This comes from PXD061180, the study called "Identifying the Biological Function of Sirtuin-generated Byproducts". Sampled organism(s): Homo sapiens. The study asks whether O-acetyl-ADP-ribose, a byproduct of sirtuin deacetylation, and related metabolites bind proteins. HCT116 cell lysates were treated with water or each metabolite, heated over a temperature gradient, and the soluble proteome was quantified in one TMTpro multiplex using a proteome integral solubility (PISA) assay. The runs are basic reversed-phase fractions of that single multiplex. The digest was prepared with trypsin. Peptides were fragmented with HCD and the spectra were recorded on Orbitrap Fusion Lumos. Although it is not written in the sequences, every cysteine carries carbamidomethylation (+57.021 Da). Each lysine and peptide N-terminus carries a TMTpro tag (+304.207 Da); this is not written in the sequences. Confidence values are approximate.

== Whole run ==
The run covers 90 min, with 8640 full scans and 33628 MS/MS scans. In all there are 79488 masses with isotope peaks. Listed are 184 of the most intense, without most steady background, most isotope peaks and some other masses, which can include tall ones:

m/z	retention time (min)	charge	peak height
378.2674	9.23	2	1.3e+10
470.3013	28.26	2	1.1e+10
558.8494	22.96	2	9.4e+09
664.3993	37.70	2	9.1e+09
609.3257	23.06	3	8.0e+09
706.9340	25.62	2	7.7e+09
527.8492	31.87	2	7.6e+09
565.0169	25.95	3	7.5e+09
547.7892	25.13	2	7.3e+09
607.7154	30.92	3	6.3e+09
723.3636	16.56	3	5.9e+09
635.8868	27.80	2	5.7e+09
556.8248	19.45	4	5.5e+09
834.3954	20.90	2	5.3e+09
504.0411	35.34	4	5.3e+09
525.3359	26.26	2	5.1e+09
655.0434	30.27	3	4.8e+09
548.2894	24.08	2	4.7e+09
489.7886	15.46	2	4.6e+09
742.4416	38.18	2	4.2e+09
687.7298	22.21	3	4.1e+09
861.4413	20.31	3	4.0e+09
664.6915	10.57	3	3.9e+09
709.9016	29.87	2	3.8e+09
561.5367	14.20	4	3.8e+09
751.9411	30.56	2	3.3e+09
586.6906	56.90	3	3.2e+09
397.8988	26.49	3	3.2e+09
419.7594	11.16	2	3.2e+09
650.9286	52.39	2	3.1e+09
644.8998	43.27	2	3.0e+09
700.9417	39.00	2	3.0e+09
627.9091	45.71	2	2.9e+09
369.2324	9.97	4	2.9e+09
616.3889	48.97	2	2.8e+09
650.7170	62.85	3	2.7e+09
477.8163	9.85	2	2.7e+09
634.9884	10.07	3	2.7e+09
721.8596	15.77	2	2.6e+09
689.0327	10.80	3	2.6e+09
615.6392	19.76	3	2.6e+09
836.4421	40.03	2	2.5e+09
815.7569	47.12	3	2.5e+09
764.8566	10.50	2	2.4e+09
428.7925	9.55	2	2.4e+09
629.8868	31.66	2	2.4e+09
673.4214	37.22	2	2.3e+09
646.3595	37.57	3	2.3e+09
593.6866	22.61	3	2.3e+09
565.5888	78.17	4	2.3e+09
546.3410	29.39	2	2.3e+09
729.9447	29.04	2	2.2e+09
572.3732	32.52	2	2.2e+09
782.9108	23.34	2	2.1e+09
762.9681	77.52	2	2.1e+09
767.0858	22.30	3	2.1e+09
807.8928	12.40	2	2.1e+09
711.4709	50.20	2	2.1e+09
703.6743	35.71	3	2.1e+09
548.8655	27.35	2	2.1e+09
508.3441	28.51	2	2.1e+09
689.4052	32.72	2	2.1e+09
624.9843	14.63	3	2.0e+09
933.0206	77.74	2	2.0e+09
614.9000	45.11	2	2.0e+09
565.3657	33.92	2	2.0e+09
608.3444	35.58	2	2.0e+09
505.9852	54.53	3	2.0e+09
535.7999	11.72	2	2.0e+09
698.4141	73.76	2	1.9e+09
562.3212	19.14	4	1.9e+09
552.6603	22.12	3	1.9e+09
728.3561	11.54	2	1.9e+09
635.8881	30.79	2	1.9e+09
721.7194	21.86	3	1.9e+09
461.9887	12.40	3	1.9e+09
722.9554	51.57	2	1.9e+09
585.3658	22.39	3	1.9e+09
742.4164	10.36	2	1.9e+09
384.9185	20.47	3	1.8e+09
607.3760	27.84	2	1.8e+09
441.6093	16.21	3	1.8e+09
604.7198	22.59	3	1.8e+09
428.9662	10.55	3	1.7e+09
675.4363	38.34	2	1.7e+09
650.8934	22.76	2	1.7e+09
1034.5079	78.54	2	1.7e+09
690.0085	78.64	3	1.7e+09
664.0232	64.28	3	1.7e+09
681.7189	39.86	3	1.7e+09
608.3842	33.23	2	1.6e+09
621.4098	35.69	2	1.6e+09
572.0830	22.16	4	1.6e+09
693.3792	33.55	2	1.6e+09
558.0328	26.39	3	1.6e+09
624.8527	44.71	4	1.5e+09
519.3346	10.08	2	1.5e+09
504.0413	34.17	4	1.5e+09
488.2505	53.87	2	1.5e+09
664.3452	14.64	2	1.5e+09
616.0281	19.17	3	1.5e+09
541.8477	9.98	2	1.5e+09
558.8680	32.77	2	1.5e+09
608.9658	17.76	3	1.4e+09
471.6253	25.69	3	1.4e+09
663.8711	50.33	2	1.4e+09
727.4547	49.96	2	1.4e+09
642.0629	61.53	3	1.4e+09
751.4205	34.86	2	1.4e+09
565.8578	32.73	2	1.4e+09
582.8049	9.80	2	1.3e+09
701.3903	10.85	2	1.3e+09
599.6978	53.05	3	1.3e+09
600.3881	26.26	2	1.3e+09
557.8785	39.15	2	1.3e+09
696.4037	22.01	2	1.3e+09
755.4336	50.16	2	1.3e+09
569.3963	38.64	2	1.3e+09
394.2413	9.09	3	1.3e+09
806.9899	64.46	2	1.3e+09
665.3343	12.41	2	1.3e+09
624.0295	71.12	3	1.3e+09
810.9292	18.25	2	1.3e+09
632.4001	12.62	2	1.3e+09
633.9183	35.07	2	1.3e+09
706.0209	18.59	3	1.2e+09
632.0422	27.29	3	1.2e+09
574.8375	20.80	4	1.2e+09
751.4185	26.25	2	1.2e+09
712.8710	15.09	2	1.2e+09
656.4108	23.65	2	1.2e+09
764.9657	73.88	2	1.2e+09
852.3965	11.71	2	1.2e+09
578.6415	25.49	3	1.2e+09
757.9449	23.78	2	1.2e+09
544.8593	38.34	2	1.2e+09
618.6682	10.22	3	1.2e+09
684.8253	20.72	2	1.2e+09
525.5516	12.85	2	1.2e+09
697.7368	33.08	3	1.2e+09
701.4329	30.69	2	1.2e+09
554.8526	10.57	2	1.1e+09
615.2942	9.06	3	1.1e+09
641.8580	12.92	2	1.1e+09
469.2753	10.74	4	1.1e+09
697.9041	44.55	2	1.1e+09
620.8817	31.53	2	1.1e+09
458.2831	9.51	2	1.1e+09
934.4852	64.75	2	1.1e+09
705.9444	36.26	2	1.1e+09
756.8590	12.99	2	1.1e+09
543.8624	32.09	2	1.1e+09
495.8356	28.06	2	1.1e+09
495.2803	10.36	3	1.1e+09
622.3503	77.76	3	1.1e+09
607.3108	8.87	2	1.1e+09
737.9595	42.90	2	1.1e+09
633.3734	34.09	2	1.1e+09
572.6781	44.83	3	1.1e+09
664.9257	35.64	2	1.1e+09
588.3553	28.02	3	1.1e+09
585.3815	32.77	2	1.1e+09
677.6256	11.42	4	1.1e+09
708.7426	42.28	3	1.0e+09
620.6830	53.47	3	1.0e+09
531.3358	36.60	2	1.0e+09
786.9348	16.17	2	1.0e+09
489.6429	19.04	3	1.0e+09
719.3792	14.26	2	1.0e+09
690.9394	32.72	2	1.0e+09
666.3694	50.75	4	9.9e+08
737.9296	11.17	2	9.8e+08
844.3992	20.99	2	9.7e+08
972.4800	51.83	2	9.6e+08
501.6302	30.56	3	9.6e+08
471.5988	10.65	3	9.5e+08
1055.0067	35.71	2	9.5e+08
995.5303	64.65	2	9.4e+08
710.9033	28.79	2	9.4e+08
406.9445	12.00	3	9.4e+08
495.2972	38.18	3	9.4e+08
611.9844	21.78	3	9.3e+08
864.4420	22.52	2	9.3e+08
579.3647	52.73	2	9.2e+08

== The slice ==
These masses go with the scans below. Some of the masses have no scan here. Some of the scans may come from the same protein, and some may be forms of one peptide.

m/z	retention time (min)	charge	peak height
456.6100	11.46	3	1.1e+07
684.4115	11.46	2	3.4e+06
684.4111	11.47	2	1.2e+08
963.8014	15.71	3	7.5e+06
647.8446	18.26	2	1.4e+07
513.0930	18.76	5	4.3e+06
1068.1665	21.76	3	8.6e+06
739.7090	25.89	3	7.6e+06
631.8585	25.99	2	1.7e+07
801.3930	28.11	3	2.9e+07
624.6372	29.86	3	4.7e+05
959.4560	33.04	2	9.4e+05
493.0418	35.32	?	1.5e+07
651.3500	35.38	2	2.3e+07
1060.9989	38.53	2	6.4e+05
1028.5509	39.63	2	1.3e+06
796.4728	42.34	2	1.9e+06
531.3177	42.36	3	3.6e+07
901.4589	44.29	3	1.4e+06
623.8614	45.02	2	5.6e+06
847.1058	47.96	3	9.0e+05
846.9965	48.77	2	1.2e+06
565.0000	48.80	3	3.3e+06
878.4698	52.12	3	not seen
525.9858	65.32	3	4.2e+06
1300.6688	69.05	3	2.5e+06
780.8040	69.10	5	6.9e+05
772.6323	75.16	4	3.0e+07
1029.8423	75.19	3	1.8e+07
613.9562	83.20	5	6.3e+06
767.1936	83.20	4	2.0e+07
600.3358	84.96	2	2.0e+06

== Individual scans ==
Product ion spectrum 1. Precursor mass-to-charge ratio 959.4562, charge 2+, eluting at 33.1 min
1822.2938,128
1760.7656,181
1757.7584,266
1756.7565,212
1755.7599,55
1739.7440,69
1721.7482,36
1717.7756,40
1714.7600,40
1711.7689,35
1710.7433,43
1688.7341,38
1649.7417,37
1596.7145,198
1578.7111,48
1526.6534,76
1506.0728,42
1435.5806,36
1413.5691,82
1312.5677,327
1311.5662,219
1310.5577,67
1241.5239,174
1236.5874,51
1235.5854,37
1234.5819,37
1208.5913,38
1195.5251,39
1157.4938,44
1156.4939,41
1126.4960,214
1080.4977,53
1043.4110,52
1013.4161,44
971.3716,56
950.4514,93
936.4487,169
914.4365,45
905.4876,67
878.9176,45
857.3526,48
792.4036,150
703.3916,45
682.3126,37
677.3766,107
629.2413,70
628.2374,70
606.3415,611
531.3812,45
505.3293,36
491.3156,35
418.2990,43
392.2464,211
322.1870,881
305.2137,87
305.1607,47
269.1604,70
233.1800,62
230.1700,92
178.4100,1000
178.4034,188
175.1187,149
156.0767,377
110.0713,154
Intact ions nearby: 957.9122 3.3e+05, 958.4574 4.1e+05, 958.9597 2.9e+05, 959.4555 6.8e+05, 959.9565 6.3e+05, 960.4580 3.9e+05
Marked peaks:
- 175.1187: y1
- 305.1607: y2-NH3
- 305.2137: whole tag
- 322.1870: y2
- 392.2464: b1
- 505.3293: b2
- 677.3766: b4
- 682.3126: y6
- 792.4036: b5
- 905.4876: b6
- 950.4514: prec-H2O++
- 1013.4161: y9
- 1126.4960: y10
- 1208.5913: a9
- 1236.5874: b9
- 1241.5239: y11
- 1413.5691: y13
- 1526.6534: y14
- 1578.7111: b13-H2O
- 1596.7145: b13
Putative peptide: SLGDDISS[Formyl]ETSGDFR
Reliability: 45%
Could also be: SLGDDIS[Formyl]SETSGDFR - 40%
Protein: Annexin A3 (ANXA3, P12429)

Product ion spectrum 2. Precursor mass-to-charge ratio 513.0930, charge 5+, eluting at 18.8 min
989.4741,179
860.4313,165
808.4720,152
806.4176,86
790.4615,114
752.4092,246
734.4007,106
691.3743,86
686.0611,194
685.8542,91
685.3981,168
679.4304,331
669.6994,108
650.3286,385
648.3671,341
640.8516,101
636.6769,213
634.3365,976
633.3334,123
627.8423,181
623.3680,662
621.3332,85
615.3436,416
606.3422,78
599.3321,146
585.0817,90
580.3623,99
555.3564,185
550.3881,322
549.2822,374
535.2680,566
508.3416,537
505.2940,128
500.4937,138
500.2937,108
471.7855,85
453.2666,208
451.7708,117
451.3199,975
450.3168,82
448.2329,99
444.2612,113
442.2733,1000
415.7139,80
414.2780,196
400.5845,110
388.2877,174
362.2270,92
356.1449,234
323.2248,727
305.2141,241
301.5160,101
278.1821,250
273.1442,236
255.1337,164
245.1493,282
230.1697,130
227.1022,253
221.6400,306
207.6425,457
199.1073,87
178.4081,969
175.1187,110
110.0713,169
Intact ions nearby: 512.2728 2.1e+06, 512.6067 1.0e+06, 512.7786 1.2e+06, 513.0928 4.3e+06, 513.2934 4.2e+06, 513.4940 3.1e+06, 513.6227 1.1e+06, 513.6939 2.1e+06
Marked peaks: -
Putative peptide: no confident match

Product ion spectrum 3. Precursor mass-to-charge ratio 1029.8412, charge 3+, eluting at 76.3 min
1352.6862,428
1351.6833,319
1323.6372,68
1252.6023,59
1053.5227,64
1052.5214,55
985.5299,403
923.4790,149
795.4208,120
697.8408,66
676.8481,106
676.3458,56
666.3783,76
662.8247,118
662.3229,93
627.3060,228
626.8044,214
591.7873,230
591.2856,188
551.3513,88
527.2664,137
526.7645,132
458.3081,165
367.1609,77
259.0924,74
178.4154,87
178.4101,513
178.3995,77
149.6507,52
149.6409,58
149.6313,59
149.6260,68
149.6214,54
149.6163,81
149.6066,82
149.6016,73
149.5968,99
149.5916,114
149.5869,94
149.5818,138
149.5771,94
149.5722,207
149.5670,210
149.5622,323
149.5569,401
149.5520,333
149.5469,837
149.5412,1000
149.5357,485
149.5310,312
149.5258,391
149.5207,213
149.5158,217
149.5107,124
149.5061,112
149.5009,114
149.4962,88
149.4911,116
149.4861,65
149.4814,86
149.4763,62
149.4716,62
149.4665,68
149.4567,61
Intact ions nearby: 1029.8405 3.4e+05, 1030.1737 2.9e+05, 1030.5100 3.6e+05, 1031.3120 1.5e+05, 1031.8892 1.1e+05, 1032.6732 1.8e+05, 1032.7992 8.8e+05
Marked peaks:
- 458.3081: y4
- 551.3513: b2
- 666.3783: b3
- 676.3458: y13++
- 795.4208: b4
- 923.4790: b5
- 985.5299: y9
- 1052.5214: b6
- 1053.5227: b6 13C
- 1252.6023: b8
- 1323.6372: b9
- 1351.6833: y13
- 1352.6862: y13 13C
Putative peptide: FVDEQEEAAAAAAEPGPDPSEVDGLLR
Reliability: 90%
Protein: Actin-related protein 2/3 complex subunit 5-like protein (ARPC5L, Q9BPX5)

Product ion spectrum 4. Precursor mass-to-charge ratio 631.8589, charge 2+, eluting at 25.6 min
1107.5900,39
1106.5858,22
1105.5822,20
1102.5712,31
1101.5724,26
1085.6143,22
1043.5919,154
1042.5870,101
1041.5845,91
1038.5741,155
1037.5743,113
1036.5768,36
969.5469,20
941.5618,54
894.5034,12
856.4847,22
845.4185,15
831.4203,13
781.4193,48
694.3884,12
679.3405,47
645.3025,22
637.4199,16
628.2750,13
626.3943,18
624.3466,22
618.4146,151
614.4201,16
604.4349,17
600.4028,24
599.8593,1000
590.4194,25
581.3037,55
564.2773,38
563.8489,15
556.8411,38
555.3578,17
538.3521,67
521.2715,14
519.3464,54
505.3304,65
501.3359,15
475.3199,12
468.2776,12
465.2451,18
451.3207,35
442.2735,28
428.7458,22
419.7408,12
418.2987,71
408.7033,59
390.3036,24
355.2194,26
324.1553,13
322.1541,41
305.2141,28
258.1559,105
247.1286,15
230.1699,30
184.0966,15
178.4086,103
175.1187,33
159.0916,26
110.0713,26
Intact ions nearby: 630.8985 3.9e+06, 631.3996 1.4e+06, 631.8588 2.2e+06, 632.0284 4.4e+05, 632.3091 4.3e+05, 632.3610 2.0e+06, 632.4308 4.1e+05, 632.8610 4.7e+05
Marked peaks:
- 175.1187: y1
- 258.1559: y2-CH4SO
- 305.2141: whole tag
- 322.1541: y2
- 390.3036: a1
- 418.2987: b1
- 505.3304: b2
- 581.3037: y5-CH4SO
- 590.4194: a3
- 599.8593: prec-CH4SO++
- 600.4028: b3-H2O
- 618.4146: b3
- 628.2750: y5-NH3
- 645.3025: y5
- 694.3884: y6-CH4SO
- 781.4193: y7-CH4SO
- 845.4185: y7
- 941.5618: b6
Putative peptide: LSLPPEM[Oxidation]R
Reliability: 99%
Protein: Asparagine synthetase [glutamine-hydrolyzing] (ASNS, P08243)

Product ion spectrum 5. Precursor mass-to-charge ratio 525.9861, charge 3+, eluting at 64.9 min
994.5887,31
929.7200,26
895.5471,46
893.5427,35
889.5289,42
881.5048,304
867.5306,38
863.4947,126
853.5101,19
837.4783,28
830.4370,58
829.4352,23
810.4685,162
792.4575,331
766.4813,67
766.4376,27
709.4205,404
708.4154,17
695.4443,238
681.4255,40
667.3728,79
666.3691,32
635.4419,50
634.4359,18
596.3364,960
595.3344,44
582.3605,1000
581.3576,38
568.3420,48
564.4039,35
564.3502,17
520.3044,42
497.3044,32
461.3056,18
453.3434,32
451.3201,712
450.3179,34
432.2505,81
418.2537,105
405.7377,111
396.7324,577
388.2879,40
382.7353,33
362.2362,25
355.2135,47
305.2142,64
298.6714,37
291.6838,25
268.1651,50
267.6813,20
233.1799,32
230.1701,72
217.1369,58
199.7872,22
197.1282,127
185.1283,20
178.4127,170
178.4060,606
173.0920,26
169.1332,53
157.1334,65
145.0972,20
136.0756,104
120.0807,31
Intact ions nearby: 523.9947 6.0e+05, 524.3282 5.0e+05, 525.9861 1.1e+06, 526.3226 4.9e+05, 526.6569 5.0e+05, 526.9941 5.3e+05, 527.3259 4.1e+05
Marked peaks:
- 136.0756: imm Y
- 145.0972: TA-CO internal
- 157.1334: AL-CO internal
- 173.0920: TA internal
- 185.1283: AL internal
- 291.6838: y2++
- 305.2142: whole tag
- 362.2362: b1
- 451.3201: y1
- 497.3044: a2
- 564.3502: y2-H2O
- 568.3420: a3
- 582.3605: y2
- 596.3364: b3
- 681.4255: a4
- 695.4443: y3
- 709.4205: b4
- 766.4813: y4
- 792.4575: b5-H2O
- 810.4685: b5
- 853.5101: a6
- 863.4947: b6-H2O
- 867.5306: y5
- 881.5048: b6
- 994.5887: b7
Putative peptide: GYALTAIMK
Reliability: 95%
Could also be: GYALTALMK - 5%
Protein: AP-1 complex subunit gamma-1 (AP1G1, O43747) (or a close relative)

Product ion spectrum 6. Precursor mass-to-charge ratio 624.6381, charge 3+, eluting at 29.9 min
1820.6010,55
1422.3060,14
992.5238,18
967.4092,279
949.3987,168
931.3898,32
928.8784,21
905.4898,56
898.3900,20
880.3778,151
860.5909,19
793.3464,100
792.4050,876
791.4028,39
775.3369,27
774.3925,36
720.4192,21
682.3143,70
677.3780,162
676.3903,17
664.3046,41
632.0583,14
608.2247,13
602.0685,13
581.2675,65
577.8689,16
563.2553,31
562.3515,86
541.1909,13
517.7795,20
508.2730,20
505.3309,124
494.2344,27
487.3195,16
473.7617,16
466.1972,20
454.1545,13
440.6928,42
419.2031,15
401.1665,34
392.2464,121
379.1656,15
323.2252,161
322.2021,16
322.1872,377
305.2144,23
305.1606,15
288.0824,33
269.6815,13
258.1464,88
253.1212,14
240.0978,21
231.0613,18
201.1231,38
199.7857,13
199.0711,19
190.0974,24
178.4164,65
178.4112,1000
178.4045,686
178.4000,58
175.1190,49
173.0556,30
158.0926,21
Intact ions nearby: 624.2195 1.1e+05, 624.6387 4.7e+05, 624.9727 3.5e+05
Marked peaks:
- 158.0926: y1-NH3
- 173.0556: GD internal
- 175.1190: y1
- 199.0711: SE[Dehydrated] internal
- 201.1231: IS internal
- 231.0613: DD internal
- 288.0824: GDD internal
- 305.1606: y2-NH3
- 305.2144: whole tag
- 322.1872: y2
- 392.2464: b1
- 401.1665: LGDD internal
- 419.2031: y3-H2O
- 440.6928: y8++
- 487.3195: b2-H2O
- 494.2344: y4
- 505.3309: b2
- 562.3515: b3
- 563.2553: y5-H2O
- 581.2675: y5
- 664.3046: y6-H2O
- 677.3780: b4
- 682.3143: y6
- 774.3925: b5-H2O
- 775.3369: y7-H2O
- 792.4050: b5
- 793.3464: y7
- 880.3778: y8
- 905.4898: b6
- 949.3987: y9-H2O
- 967.4092: y9
- 992.5238: b7
Putative peptide: SLGDDISSE[Dehydrated]TSGDFR
Reliability: 70%
Could also be: SLGDDISSET[Dehydrated]SGDFR - 15%
Protein: Annexin A3 (ANXA3, P12429)

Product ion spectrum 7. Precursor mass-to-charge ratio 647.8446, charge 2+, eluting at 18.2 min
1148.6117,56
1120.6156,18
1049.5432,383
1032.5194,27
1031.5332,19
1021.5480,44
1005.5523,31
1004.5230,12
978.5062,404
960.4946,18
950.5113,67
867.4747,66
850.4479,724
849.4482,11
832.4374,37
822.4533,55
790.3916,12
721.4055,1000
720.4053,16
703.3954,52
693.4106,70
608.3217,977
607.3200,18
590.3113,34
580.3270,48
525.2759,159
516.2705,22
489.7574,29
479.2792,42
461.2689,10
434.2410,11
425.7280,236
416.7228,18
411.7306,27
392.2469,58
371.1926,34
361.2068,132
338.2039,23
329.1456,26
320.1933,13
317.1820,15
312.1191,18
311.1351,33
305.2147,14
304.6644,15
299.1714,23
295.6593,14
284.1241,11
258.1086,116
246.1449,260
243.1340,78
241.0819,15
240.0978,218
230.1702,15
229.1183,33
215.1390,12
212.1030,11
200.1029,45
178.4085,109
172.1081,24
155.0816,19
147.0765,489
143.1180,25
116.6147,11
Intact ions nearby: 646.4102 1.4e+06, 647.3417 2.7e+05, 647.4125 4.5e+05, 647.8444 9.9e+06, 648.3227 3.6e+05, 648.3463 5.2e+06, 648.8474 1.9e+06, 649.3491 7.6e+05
Marked peaks:
- 147.0765: y1
- 172.1081: QA-CO internal
- 200.1029: QA internal
- 215.1390: EI-CO internal
- 229.1183: y2-NH3
- 240.0978: EQ-H2O internal
- 243.1340: EI internal
- 246.1449: y2
- 258.1086: EQ internal
- 299.1714: y3-H2O
- 305.2147: whole tag
- 311.1351: EQA-H2O internal
- 317.1820: y3
- 329.1456: EQA internal
- 371.1926: IEQ internal
- 392.2469: b1
- 461.2689: b2-H2O
- 479.2792: b2
- 580.3270: a3
- 590.3113: b3-H2O
- 608.3217: b3
- 693.4106: a4
- 703.3954: b4-H2O
- 721.4055: b4
- 822.4533: a5
- 832.4374: b5-H2O
- 850.4479: b5
- 950.5113: a6
- 960.4946: b6-H2O
- 978.5062: b6
- 1021.5480: a7
- 1031.5332: b7-H2O
- 1032.5194: b7-NH3
- 1049.5432: b7
- 1120.6156: a8
- 1148.6117: b8
Putative peptide: SSEIEQAVQ
Reliability: 99%
Protein: Actin-related protein 2/3 complex subunit 5-like protein (ARPC5L, Q9BPX5)

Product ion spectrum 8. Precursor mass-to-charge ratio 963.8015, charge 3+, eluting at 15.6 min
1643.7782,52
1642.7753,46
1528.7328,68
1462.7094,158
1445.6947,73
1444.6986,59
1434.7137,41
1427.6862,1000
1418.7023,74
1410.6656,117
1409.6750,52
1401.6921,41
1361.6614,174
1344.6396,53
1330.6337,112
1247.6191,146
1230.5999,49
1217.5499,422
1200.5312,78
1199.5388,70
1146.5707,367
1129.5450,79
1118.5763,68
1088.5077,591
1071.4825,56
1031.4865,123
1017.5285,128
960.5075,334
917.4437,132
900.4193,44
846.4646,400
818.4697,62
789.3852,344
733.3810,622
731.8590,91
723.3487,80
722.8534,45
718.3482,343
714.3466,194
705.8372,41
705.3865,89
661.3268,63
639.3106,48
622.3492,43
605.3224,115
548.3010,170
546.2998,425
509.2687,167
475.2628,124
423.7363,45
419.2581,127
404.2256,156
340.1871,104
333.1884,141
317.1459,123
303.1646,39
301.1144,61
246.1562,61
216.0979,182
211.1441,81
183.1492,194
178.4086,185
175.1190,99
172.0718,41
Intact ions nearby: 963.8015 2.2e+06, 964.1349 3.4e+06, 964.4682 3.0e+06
Marked peaks:
- 172.0718: NG internal
- 175.1190: y1
- 183.1492: PI-CO internal
- 211.1441: PI internal
- 216.0979: TN internal
- 246.1562: y2
- 301.1144: NGE internal
- 317.1459: TNT internal
- 333.1884: y3
- 340.1871: PIE internal
- 404.2256: y4
- 419.2581: b1
- 475.2628: y5
- 546.2998: y6
- 548.3010: b2
- 605.3224: b3
- 639.3106: PIEGNQ internal
- 661.3268: y7
- 705.3865: a4
- 705.8372: y15-NH3++
- 714.3466: y15++
- 718.3482: y8
- 733.3810: b4
- 789.3852: y9
- 818.4697: a5
- 846.4646: b5
- 900.4193: y10-NH3
- 917.4437: y10
- 960.5075: b6
- 1017.5285: b7
- 1031.4865: y11
- 1071.4825: y12-NH3
- 1088.5077: y12
- 1118.5763: a8
- 1129.5450: b8-NH3
- 1146.5707: b8
- 1199.5388: y13-H2O
- 1200.5312: y13-NH3
- 1217.5499: y13
- 1230.5999: b9-NH3
- 1247.6191: b9
- 1330.6337: y14
- 1344.6396: b10-NH3
- 1361.6614: b10
- 1409.6750: y15-H2O
- 1410.6656: y15-NH3
- 1427.6862: y15
- 1434.7137: a11
- 1444.6986: b11-H2O
- 1445.6947: b11-NH3
- 1462.7094: b11
- 1528.7328: y16
- 1642.7753: y17
- 1643.7782: y17 13C
Putative peptide: NEGQLNGETNTPIEGNQAGDAAASAR
Reliability: 99%
Protein: Protein SON (SON, P18583)

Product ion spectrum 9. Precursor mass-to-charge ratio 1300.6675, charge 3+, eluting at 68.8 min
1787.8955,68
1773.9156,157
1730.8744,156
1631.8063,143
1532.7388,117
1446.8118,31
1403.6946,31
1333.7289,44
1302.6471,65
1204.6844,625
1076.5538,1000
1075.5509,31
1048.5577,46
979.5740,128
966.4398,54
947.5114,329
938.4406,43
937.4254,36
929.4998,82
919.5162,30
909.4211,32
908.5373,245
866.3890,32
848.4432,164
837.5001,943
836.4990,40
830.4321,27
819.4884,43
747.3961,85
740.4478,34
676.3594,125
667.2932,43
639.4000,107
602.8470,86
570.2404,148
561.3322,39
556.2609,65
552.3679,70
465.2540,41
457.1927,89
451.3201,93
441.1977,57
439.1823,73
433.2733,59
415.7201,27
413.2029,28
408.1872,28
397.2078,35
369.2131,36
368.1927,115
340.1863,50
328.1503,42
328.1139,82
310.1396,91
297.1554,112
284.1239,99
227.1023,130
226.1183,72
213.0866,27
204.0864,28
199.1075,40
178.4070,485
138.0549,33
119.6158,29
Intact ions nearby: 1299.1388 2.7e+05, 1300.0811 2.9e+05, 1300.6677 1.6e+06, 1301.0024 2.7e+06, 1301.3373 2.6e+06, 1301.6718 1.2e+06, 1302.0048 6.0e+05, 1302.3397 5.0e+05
Marked peaks:
- 199.1075: PT internal
- 213.0866: PD internal
- 226.1183: PQ internal
- 227.1023: EP internal
- 284.1239: GPE internal
- 297.1554: PQA internal
- 310.1396: PET-H2O internal
- 328.1139: PDD internal
- 328.1503: PET internal
- 340.1863: PEL internal
- 368.1927: PQAA internal
- 397.2078: GPEL internal
- 433.2733: b1
- 441.1977: LPDD internal
- 451.3201: y1
- 457.1927: EPET internal
- 552.3679: y2
- 556.2609: PETEV internal
- 561.3322: b2
- 570.2404: PDDLE internal
- 602.8470: y9++
- 639.4000: y3
- 667.2932: PELPDD internal
- 676.3594: b3
- 740.4478: y4
- 747.3961: b4
- 819.4884: y5-H2O
- 830.4321: b5-H2O
- 837.5001: y5
- 848.4432: b5
- 908.5373: y6
- 919.5162: a6
- 929.4998: b6-H2O
- 947.5114: b6
- 979.5740: y7
- 1048.5577: a7
- 1075.5509: y28+++
- 1076.5538: b7
- 1204.6844: y9
- 1302.6471: b9
- 1333.7289: y10
- 1403.6946: b10
- 1446.8118: y11
- 1532.7388: b11
- 1631.8063: b12
- 1730.8744: b13
- 1773.9156: y14
- 1787.8955: b14
Putative peptide: QQDATVEPETEVVGPELPDDLEPQAAPTSTK
Reliability: 99%
Protein: DNA-directed RNA polymerase I subunit RPA34 (POLR1G, O15446)

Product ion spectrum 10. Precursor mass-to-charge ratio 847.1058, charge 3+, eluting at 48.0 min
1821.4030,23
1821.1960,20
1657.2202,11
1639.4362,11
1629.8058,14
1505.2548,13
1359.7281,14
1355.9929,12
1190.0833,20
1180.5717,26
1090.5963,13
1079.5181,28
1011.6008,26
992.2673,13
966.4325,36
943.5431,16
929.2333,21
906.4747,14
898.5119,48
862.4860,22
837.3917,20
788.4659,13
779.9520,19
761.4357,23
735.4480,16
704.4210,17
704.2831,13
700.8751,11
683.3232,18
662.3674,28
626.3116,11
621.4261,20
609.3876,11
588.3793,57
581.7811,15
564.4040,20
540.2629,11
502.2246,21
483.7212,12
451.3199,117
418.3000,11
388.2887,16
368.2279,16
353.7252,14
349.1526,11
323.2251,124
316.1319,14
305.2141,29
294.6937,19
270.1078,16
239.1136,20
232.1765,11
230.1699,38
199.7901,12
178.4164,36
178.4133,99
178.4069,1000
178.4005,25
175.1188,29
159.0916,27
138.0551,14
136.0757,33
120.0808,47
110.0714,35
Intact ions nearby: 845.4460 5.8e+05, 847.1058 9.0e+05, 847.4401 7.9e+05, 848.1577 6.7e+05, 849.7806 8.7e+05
Marked peaks:
- 110.0714: imm H
- 120.0808: imm F
- 136.0757: imm Y
- 294.6937: y2++
- 305.2141: whole tag
- 349.1526: QGY internal
- 368.2279: y3++
- 451.3199: y1
- 588.3793: y2
- 735.4480: y3
- 837.3917: b6
- 898.5119: y4
- 966.4325: b7
- 1011.6008: y5
- 1079.5181: b8
- 1180.5717: b9
- 1359.7281: y8
Putative peptide: SGEGSDELTQGYIYFHK
Reliability: 99%
Protein: Asparagine synthetase [glutamine-hydrolyzing] (ASNS, P08243)

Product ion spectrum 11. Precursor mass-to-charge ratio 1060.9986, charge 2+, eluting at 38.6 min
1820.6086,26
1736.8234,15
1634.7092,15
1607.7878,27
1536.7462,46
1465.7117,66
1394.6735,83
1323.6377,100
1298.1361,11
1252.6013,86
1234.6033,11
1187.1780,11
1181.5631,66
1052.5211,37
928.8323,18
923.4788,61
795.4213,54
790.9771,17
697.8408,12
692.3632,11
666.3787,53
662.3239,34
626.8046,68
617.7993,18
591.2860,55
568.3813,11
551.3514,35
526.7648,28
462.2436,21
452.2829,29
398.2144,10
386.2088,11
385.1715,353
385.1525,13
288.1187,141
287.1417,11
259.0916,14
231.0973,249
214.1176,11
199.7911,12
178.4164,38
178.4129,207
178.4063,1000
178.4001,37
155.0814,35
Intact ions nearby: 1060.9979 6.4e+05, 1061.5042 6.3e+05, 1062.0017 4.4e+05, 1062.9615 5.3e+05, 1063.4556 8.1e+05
Compared with scan 3, this peptide measures about 966.52 Da lighter. Shared peaks include that scan's b2, b3, b4, b5, b6, b8 and b9. Moved by the same mass: scan 3's y13 to 385.1715 (y4 here).
Marked peaks:
- 155.0814: PG internal
- 214.1176: AAA internal
- 231.0973: y2
- 259.0916: EE internal
- 288.1187: y3
- 385.1715: y4
- 452.2829: b1
- 551.3514: b2
- 666.3787: b3
- 795.4213: b4
- 923.4788: b5
- 1052.5211: b6
- 1181.5631: b7
- 1252.6013: b8
- 1323.6377: b9
- 1394.6735: b10
- 1465.7117: b11
- 1536.7462: b12
- 1607.7878: b13
- 1736.8234: b14
Putative peptide: FVDEQEEAAAAAAEPGPD
Reliability: 99%
Protein: Actin-related protein 2/3 complex subunit 5-like protein (ARPC5L, Q9BPX5)

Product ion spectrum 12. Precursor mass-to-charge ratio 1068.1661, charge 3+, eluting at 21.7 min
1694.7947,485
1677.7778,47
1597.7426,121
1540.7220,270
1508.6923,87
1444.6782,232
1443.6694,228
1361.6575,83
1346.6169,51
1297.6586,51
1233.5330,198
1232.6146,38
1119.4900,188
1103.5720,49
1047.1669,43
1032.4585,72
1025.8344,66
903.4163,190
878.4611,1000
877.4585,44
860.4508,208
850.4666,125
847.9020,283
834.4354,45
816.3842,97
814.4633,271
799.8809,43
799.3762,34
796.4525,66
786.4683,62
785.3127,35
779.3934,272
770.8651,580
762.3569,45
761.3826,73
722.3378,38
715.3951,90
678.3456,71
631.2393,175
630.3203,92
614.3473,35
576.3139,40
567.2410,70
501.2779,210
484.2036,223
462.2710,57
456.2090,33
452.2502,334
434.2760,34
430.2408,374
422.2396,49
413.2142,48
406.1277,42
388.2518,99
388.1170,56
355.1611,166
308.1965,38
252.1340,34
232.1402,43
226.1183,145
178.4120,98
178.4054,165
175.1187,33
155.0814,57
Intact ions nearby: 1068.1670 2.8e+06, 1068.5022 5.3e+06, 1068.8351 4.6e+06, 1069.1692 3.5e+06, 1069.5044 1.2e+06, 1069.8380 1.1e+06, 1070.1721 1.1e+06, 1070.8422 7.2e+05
Marked peaks:
- 155.0814: PG internal
- 175.1187: y1
- 226.1183: PQ internal
- 232.1402: y2
- 252.1340: PGP internal
- 308.1965: PPL internal
- 355.1611: PQE internal
- 388.1170: EEM[Oxidation]-H2O internal
- 406.1277: EEM[Oxidation] internal
- 413.2142: y4-NH3
- 422.2396: PPLN internal
- 430.2408: y4
- 452.2502: b1
- 462.2710: PGPPL internal
- 484.2036: PQEE internal
- 501.2779: y5
- 576.3139: PGPPLN internal
- 614.3473: b3-CH4SO
- 630.3203: y6
- 631.2393: PQEEM[Oxidation] internal
- 678.3456: b3
- 715.3951: b4-CH4SO
- 722.3378: y14++
- 761.3826: b4-H2O
- 762.3569: y15-NH3++
- 770.8651: y15++
- 779.3934: b4
- 799.3762: y16++
- 799.8809: y16++ 13C
- 814.4633: b5-CH4SO
- 816.3842: y8
- 847.9020: y17++
- 850.4666: a5
- 860.4508: b5-H2O
- 878.4611: b5
- 903.4163: y9
- 1032.4585: y10
- 1103.5720: b7
- 1119.4900: y11
- 1232.6146: b8
- 1233.5330: y12
- 1297.6586: b9-CH4SO
- 1346.6169: y13
- 1361.6575: b9
- 1443.6694: y14
- 1444.6782: y14 13C
- 1508.6923: b10
- 1540.7220: y15
- 1597.7426: y16
- 1677.7778: y17-NH3
- 1694.7947: y17
Putative peptide: M[Oxidation]PETVPQEEM[Oxidation]PGPPLNSESGEEAPTGR
Reliability: 99%
Protein: DNA-directed RNA polymerase I subunit RPA34 (POLR1G, O15446)

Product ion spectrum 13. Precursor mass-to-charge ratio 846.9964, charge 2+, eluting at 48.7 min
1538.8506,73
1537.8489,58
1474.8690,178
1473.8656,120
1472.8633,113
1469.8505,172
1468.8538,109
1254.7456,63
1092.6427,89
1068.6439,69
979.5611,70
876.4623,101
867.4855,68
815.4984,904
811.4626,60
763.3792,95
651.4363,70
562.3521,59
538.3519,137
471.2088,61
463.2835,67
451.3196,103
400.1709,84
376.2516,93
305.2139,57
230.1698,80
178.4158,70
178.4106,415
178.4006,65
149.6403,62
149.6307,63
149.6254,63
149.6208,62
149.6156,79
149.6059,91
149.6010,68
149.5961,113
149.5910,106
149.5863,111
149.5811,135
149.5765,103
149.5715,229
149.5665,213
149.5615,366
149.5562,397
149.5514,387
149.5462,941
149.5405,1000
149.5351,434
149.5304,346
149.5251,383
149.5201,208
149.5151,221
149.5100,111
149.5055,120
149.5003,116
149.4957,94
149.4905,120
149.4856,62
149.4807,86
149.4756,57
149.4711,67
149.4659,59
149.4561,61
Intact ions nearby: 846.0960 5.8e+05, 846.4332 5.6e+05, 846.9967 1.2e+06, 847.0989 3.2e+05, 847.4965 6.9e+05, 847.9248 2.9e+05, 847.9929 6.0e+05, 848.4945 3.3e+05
Marked peaks:
- 305.2139: whole tag
- 376.2516: b1
- 451.3196: y1
- 463.2835: b2
- 538.3519: y2
- 562.3521: b3
- 651.4363: y3
Putative peptide: ASVGM[Oxidation]YLISK
Reliability: 90%
Protein: Asparagine synthetase [glutamine-hydrolyzing] (ASNS, P08243)

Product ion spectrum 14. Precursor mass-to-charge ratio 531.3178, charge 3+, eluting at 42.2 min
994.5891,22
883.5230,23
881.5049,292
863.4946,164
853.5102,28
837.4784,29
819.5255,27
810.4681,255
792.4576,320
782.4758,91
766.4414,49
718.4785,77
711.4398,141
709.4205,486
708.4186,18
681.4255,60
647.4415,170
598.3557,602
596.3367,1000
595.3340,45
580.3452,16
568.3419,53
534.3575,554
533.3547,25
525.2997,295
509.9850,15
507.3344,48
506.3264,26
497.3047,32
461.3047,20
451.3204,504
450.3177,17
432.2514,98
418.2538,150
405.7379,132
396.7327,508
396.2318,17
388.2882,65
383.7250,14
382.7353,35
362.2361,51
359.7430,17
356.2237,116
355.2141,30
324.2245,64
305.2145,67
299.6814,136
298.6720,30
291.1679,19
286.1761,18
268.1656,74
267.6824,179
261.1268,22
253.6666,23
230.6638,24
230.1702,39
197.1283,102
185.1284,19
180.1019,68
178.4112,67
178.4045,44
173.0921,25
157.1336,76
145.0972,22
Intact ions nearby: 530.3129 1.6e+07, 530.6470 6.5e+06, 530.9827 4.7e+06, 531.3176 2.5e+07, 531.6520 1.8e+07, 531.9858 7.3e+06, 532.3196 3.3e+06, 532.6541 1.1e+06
Relative to scan 5, this peptide measures about 16.00 Da heavier. Recurring here: that scan's b1, b3, b4, b5, b6, b7 and y1. Moved by the same mass, divided by the ion's charge: scan 5's y2 to 598.3557, y2++ to 299.6814, y3 to 711.4398, y4 to 782.4758, y5 to 883.5230.
Marked peaks:
- 145.0972: TA-CO internal
- 157.1336: AL-CO internal
- 173.0921: TA internal
- 185.1284: AL internal
- 261.1268: IM[Oxidation] internal
- 267.6824: y2-CH4SO++
- 268.1656: ALT-H2O internal
- 286.1761: ALT internal
- 291.1679: y2-NH3++
- 299.6814: y2++
- 305.2145: whole tag
- 324.2245: y3-CH4SO++
- 356.2237: y3++
- 362.2361: b1
- 451.3204: y1
- 497.3047: a2
- 509.9850: prec-CH4SO+++
- 525.2997: b2
- 534.3575: y2-CH4SO
- 568.3419: a3
- 580.3452: y2-H2O
- 596.3367: b3
- 598.3557: y2
- 647.4415: y3-CH4SO
- 681.4255: a4
- 709.4205: b4
- 711.4398: y3
- 718.4785: y4-CH4SO
- 782.4758: y4
- 792.4576: b5-H2O
- 810.4681: b5
- 819.5255: y5-CH4SO
- 853.5102: a6
- 863.4946: b6-H2O
- 881.5049: b6
- 883.5230: y5
- 994.5891: b7
Putative peptide: GYALTAIM[Oxidation]K
Reliability: 95%
Could also be: GYALTALM[Oxidation]K - 5%
Protein: AP-1 complex subunit gamma-1 (AP1G1, O43747) (or a close relative)

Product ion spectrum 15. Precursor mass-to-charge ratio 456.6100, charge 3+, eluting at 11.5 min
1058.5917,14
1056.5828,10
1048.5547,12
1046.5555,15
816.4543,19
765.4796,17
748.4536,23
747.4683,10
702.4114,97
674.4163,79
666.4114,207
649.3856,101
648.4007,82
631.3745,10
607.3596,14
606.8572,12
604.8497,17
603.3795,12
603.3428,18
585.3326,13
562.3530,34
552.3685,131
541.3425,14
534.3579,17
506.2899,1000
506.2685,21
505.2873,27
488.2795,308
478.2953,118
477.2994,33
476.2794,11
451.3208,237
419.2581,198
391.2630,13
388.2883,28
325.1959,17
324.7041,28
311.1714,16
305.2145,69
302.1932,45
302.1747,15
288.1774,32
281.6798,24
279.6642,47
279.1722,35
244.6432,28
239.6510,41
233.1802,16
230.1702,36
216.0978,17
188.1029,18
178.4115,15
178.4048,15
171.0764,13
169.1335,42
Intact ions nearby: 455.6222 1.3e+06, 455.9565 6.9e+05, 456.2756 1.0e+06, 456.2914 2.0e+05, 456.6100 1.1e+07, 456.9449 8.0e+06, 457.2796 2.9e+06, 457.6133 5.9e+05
Marked peaks:
- 188.1029: NT-CO internal
- 216.0978: NT internal
- 305.2145: whole tag
- 311.1714: PVN internal
- 324.7041: y3-H2O++
- 325.1959: y3-NH3++
- 391.2630: a1
- 419.2581: b1
- 451.3208: y1
- 478.2953: a2
- 488.2795: b2-H2O
- 506.2899: b2
- 534.3579: y2-H2O
- 552.3685: y2
- 585.3326: b3-H2O
- 603.3428: b3
- 648.4007: y3-H2O
- 649.3856: y3-NH3
- 666.4114: y3
- 674.4163: a4
- 702.4114: b4
- 747.4683: y4-H2O
- 748.4536: y4-NH3
- 765.4796: y4
- 816.4543: b5
Putative peptide: NSPVNTK
Reliability: 99%
Protein: Actin-related protein 2/3 complex subunit 5-like protein (ARPC5L, Q9BPX5)

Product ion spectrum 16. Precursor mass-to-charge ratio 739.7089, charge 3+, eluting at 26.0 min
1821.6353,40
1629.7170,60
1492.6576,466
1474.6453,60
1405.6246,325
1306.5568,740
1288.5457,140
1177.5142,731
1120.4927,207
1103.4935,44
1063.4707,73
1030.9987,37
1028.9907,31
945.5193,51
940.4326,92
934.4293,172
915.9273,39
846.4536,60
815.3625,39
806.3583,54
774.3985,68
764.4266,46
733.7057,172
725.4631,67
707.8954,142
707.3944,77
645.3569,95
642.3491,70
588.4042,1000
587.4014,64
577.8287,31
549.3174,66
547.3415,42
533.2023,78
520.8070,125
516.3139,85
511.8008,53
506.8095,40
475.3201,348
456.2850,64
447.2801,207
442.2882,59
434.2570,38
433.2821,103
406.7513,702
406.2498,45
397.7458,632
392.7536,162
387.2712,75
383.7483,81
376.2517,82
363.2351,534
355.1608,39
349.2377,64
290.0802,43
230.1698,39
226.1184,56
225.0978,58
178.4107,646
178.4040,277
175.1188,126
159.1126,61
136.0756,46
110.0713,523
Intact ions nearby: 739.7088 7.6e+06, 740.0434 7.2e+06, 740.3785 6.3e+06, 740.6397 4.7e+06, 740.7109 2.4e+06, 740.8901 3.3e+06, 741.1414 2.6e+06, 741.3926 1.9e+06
Marked peaks:
- 110.0713: imm H
- 175.1188: y1
- 225.0978: HS internal
- 290.0802: EC internal
- 363.2351: b4++
- 376.2517: b1
- 387.2712: y3
- 397.7458: b5-H2O++
- 406.7513: b5++
- 447.2801: b6-H2O++
- 456.2850: b6++
- 475.3201: b2
- 511.8008: b7-H2O++
- 516.3139: y4
- 520.8070: b7++
- 549.3174: b8++
- 577.8287: b9++
- 588.4042: b3
- 642.3491: b10++
- 645.3569: y5
- 725.4631: b4
- 733.7057: prec-H2O+++
- 774.3985: y6
- 806.3583: y14-H2O++
- 815.3625: y14++
- 915.9273: b14++
- 934.4293: y7
- 1063.4707: y8
- 1120.4927: y9
- 1177.5142: y10
- 1288.5457: y11-H2O
- 1306.5568: y11
- 1405.6246: y12
- 1474.6453: y13-H2O
- 1492.6576: y13
- 1629.7170: y14
Putative peptide: AVLHSVEGGECEEEIVR
Reliability: 99%
Protein: Interferon-related developmental regulator 2 (IFRD2, Q12894)

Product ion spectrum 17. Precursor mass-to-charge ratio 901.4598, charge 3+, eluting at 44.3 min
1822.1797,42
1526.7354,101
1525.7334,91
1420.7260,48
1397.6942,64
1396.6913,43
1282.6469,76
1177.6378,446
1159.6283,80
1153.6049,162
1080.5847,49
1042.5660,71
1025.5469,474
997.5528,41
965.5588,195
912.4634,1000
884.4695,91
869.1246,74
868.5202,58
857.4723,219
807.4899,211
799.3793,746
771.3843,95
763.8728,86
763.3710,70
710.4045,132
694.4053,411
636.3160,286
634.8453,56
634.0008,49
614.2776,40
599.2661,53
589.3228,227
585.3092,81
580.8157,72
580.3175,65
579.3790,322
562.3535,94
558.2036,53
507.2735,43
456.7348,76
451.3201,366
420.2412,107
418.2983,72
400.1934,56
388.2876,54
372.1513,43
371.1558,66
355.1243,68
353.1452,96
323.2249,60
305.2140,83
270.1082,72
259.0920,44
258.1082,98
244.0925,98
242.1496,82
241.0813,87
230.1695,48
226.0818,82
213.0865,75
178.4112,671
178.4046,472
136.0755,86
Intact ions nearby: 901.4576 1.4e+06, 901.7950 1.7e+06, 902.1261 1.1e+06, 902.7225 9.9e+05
Marked peaks:
- 136.0755: imm Y
- 213.0865: PD internal
- 226.0818: EN-H2O internal
- 242.1496: LQ internal
- 244.0925: EN internal
- 258.1082: QE internal
- 270.1082: PDG internal
- 305.2140: whole tag
- 371.1558: PDGT internal
- 372.1513: QEN internal
- 420.2412: b1
- 451.3201: y1
- 507.2735: b2
- 562.3535: y2-NH3
- 579.3790: y2
- 580.3175: y8-H2O++
- 580.8157: y8-H2O++ 13C
- 589.3228: y8++
- 599.2661: PDGTLD internal
- 636.3160: b3
- 694.4053: y3
- 771.3843: a4
- 799.3793: b4
- 807.4899: y4
- 884.4695: a5
- 912.4634: b5
- 965.5588: y6
- 997.5528: a6
- 1025.5469: b6
- 1080.5847: y7
- 1153.6049: b7
- 1159.6283: y8-H2O
- 1177.6378: y8
- 1282.6469: b8
- 1396.6913: b9
- 1397.6942: b9 13C
- 1420.7260: y10
- 1525.7334: b10
- 1526.7354: b10 13C
Putative peptide: DSEYLLQENEPDGTLDQK
Reliability: 99%
Protein: ATP-dependent DNA/RNA helicase DHX36 (DHX36, Q9H2U1)

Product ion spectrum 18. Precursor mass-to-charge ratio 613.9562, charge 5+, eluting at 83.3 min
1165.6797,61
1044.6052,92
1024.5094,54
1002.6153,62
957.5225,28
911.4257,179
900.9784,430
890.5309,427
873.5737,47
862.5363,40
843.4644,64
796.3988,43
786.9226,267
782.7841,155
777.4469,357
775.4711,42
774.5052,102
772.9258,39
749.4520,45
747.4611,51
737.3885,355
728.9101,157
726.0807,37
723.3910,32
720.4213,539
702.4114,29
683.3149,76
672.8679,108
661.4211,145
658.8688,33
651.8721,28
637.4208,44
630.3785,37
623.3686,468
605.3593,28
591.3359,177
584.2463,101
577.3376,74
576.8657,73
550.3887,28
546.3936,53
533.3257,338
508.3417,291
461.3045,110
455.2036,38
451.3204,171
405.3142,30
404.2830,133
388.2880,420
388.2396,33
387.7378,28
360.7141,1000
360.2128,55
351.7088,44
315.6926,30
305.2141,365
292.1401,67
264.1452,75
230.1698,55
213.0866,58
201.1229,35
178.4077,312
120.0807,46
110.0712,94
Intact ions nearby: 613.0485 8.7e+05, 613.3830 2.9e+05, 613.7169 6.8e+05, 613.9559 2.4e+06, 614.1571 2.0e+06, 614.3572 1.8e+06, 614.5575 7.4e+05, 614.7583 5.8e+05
Marked peaks:
- 110.0712: imm H
- 120.0807: imm F
- 213.0866: PN[Deamidated] internal
- 292.1401: PGH internal
- 305.2141: whole tag
- 360.7141: y4++
- 404.2830: b1
- 451.3204: y1
- 455.2036: PGHY internal
- 508.3417: y2
- 533.3257: b2
- 546.3936: LK internal
- 576.8657: y5++
- 584.2463: PGHYE internal
- 591.3359: b8++
- 605.3593: y3-H2O
- 623.3686: y3
- 630.3785: b3
- 661.4211: DLK internal
- 672.8679: b9++
- 683.3149: PGHYEV internal
- 702.4114: y4-H2O
- 720.4213: y4
- 726.0807: y14+++
- 737.3885: b10++
- 747.4611: y8++
- 749.4520: a4
- 774.5052: LDLK internal
- 777.4469: b4
- 782.7841: b15+++
- 786.9226: b11++
- 843.4644: b12++
- 862.5363: a5
- 890.5309: b5
- 900.9784: b13++
- 957.5225: b14++
- 1044.6052: b7
Putative peptide: VEPFLPGHYEVLDLKPN[Deamidated]GK
Reliability: 95%
Protein: Asparagine synthetase [glutamine-hydrolyzing] (ASNS, P08243)

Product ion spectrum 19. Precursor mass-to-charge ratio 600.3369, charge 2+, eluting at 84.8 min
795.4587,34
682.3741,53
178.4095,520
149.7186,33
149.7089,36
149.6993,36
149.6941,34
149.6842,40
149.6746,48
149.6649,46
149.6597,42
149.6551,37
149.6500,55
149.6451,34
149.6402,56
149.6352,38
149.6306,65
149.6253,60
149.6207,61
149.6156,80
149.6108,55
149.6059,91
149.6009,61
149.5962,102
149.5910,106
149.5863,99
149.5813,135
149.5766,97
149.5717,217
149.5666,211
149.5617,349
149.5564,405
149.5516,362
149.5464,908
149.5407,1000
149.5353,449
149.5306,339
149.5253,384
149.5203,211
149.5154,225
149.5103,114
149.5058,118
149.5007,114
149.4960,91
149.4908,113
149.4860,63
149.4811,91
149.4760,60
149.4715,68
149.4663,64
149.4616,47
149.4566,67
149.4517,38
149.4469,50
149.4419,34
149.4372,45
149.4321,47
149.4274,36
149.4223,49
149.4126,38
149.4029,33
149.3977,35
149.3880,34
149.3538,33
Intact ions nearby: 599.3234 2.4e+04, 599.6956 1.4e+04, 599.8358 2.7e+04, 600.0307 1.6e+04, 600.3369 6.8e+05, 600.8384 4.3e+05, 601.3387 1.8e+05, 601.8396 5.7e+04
Marked peaks: -
Putative peptide: not identified

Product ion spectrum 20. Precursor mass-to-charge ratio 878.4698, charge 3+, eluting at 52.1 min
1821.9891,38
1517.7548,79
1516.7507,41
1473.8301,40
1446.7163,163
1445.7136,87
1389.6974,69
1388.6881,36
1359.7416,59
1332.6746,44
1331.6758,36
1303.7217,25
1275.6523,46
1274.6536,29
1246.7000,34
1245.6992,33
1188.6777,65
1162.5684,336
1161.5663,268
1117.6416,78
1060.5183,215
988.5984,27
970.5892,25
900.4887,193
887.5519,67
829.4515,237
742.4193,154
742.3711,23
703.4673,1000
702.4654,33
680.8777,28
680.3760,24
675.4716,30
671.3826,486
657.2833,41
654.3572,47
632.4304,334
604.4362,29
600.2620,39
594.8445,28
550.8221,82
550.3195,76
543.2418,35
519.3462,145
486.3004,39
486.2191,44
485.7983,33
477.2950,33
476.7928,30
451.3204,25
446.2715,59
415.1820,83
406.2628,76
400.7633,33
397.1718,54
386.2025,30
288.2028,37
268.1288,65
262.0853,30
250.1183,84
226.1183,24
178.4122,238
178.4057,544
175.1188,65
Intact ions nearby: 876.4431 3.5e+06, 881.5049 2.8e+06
Marked peaks:
- 175.1188: y1
- 226.1183: PQ internal
- 262.0853: TC internal
- 288.2028: y2
- 406.2628: b1
- 415.1820: PSTE internal
- 446.2715: y4
- 486.2191: PSTEA internal
- 519.3462: b2
- 543.2418: PSTEAG internal
- 604.4362: a3
- 632.4304: b3
- 654.3572: y6-NH3
- 671.3826: y6
- 675.4716: a4
- 703.4673: b4
- 742.4193: y7
- 829.4515: y8
- 887.5519: b6
- 900.4887: y9
- 970.5892: b7-H2O
- 988.5984: b7
- 1060.5183: y10
- 1117.6416: b8
- 1161.5663: y11
- 1162.5684: y11 13C
- 1188.6777: b9
- 1245.6992: b10
- 1246.7000: b10 13C
- 1274.6536: y12
- 1331.6758: y13
- 1332.6746: y13 13C
- 1359.7416: b12
- 1388.6881: y14
- 1445.7136: y15
- 1516.7507: y16
Putative peptide: TLLAPSTEAGGGLTCASAPQGTLR
Reliability: 99%
Protein: DNA-directed RNA polymerase I subunit RPA34 (POLR1G, O15446)

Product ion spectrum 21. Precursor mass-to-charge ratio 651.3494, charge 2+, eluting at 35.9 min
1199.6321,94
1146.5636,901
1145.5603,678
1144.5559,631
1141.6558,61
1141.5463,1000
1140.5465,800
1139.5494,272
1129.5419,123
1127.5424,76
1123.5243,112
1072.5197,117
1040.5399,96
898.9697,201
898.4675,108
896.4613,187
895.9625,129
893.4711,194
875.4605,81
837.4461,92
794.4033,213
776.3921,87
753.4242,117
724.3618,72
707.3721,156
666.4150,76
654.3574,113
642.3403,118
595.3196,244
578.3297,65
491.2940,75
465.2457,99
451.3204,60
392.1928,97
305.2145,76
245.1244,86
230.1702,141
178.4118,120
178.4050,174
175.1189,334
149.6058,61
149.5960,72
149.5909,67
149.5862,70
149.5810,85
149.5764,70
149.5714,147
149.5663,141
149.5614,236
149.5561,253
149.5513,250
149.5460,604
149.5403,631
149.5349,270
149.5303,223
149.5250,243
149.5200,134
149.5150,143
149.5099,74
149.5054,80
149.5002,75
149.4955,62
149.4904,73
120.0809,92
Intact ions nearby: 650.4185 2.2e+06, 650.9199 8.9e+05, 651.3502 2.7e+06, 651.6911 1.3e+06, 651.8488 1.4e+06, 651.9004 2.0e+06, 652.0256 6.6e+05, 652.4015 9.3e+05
Marked peaks:
- 120.0809: imm F
- 175.1189: y1
- 245.1244: y2-NH3
- 305.2145: whole tag
- 392.1928: y3-NH3
- 465.2457: b1
- 578.3297: b2
- 595.3196: y5
- 642.3403: prec-H2O++
- 707.3721: b3
- 724.3618: y6
- 776.3921: b4-H2O
- 794.4033: b4
- 837.4461: y7
- 875.4605: b5-H2O
- 893.4711: b5
- 1040.5399: b6
Putative peptide: CLESVFSR
Reliability: 90%
Protein: Interferon-related developmental regulator 2 (IFRD2, Q12894)

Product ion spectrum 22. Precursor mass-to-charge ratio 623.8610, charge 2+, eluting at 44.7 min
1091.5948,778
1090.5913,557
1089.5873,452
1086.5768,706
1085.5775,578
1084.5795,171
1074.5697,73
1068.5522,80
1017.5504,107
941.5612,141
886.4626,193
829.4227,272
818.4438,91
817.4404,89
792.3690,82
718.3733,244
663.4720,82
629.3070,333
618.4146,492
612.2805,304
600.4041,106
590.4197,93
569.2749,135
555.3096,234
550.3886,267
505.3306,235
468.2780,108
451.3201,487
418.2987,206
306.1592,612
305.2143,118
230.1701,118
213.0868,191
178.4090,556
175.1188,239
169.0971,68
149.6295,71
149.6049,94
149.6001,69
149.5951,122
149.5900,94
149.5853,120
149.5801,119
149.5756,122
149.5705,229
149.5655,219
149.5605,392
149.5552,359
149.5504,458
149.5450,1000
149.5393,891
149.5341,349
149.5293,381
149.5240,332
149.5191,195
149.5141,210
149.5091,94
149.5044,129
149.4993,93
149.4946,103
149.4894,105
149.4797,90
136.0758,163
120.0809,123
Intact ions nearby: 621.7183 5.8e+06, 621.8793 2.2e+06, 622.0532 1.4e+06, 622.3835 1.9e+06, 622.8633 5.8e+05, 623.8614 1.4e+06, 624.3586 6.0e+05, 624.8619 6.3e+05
Against scan 4, the neutral mass is about 16.00 Da lighter. The peaks in common include scan 4's b1, b2, b3, b6 and y1. Moved by the same mass: scan 4's y2 to 306.1592, y5 to 629.3070, y7 to 829.4227.
Marked peaks:
- 175.1188: y1
- 305.2143: whole tag
- 306.1592: y2
- 418.2987: b1
- 505.3306: b2
- 590.4197: a3
- 600.4041: b3-H2O
- 612.2805: y5-NH3
- 618.4146: b3
- 629.3070: y5
- 829.4227: y7
- 941.5612: b6
Putative peptide: LSLPPEMR
Reliability: 98%
Protein: Asparagine synthetase [glutamine-hydrolyzing] (ASNS, P08243)

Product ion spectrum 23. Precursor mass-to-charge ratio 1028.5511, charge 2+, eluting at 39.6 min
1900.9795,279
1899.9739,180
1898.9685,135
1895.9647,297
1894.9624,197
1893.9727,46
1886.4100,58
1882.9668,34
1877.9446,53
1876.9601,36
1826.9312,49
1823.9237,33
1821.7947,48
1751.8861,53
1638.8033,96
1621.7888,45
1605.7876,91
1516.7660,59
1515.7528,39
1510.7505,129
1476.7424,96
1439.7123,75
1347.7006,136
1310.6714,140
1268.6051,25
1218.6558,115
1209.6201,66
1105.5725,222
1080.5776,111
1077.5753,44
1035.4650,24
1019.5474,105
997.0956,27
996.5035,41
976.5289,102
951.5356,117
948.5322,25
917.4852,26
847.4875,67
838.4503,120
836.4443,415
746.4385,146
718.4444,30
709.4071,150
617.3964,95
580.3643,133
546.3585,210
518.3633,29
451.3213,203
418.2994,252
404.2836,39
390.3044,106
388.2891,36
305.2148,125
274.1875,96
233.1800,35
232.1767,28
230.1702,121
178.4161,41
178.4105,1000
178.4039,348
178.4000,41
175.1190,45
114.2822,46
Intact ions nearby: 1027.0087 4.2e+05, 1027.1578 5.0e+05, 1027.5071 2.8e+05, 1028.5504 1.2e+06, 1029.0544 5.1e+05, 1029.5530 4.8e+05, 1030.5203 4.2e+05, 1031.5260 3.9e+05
Marked peaks:
- 305.2148: whole tag
- 390.3044: a1
- 418.2994: b1
- 451.3213: y1
- 518.3633: a2
- 546.3585: b2
- 580.3643: y2
- 617.3964: b3
- 709.4071: y3
- 718.4444: a4
- 746.4385: b4
- 838.4503: y4
- 847.4875: b5
- 948.5322: a6
- 951.5356: y5
- 976.5289: b6
- 1019.5474: prec-H2O++
- 1077.5753: a7
- 1080.5776: y6
- 1105.5725: b7
- 1209.6201: y7
- 1218.6558: b8
- 1310.6714: y8
- 1347.7006: b9
- 1439.7123: y9
- 1476.7424: b10
- 1510.7505: y10
- 1605.7876: b11
- 1621.7888: y11-NH3
- 1638.8033: y11
Putative peptide: LQAETEELEEEK
Reliability: 99%
Protein: Fos-related antigen 2 (FOSL2, P15408)

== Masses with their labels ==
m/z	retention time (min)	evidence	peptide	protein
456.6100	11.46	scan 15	NSPVNTK	ARPC5L
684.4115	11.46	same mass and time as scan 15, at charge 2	NSPVNTK	ARPC5L
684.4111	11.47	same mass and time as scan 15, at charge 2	NSPVNTK	ARPC5L
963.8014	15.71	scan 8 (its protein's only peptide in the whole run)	NEGQLNGETNTPIEGNQAGDAAASAR	SON (rests on one peptide)
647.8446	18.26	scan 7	SSEIEQAVQ	ARPC5L
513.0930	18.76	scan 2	unknown	-
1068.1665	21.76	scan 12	M[Oxidation]PETVPQEEM[Oxidation]PGPPLNSESGEEAPTGR	POLR1G
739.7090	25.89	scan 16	AVLHSVEGGECEEEIVR	IFRD2
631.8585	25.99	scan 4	LSLPPEM[Oxidation]R	ASNS
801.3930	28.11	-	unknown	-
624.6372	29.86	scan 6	SLGDDISSE[Dehydrated]TSGDFR (site uncertain)	ANXA3
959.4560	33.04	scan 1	SLGDDISS[Formyl]ETSGDFR (site uncertain)	ANXA3
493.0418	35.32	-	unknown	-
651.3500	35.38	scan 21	CLESVFSR	IFRD2
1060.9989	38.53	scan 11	FVDEQEEAAAAAAEPGPD	ARPC5L
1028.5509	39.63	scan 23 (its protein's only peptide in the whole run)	LQAETEELEEEK	FOSL2 (rests on one peptide)
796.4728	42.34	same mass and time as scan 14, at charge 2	GYALTAIM[Oxidation]K	AP1G1 (or a close relative)
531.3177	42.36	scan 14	GYALTAIM[Oxidation]K	AP1G1 (or a close relative)
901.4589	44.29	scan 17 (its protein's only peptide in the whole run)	DSEYLLQENEPDGTLDQK	DHX36 (rests on one peptide)
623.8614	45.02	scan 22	LSLPPEMR	ASNS
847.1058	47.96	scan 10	SGEGSDELTQGYIYFHK	ASNS
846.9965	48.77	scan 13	ASVGM[Oxidation]YLISK	ASNS
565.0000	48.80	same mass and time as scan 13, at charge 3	ASVGM[Oxidation]YLISK	ASNS
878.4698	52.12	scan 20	TLLAPSTEAGGGLTCASAPQGTLR	POLR1G
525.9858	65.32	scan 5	GYALTAIMK	AP1G1 (or a close relative)
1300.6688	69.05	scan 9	QQDATVEPETEVVGPELPDDLEPQAAPTSTK	POLR1G
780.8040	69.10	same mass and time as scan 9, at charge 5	QQDATVEPETEVVGPELPDDLEPQAAPTSTK	POLR1G
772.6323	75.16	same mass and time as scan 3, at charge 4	FVDEQEEAAAAAAEPGPDPSEVDGLLR	ARPC5L
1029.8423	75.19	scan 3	FVDEQEEAAAAAAEPGPDPSEVDGLLR	ARPC5L
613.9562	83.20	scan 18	VEPFLPGHYEVLDLKPN[Deamidated]GK	ASNS
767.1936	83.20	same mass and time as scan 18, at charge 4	VEPFLPGHYEVLDLKPN[Deamidated]GK	ASNS
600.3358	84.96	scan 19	unknown	-

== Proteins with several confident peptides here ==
- Scans 3, 7, 11 and 15: 4 peptides of Actin-related protein 2/3 complex subunit 5-like protein (ARPC5L, Q9BPX5). These scans cover residues 23-49, 63-69 and 90-98 of its 153 residues.
- Scans 4, 10, 13, 18 and 22: 4 peptides of Asparagine synthetase [glutamine-hydrolyzing] (ASNS, P08243). These scans cover residues 177-195, 341-350, 363-379 and 430-437 of its 561 residues.
- Scans 9, 12 and 20: 3 peptides of DNA-directed RNA polymerase I subunit RPA34 (POLR1G, O15446). These scans cover residues 93-116, 392-422 and 472-498 of its 510 residues.
- Scans 16 and 21: 2 peptides of Interferon-related developmental regulator 2 (IFRD2, Q12894). These scans cover residues 207-214 and 335-351 of its 442 residues.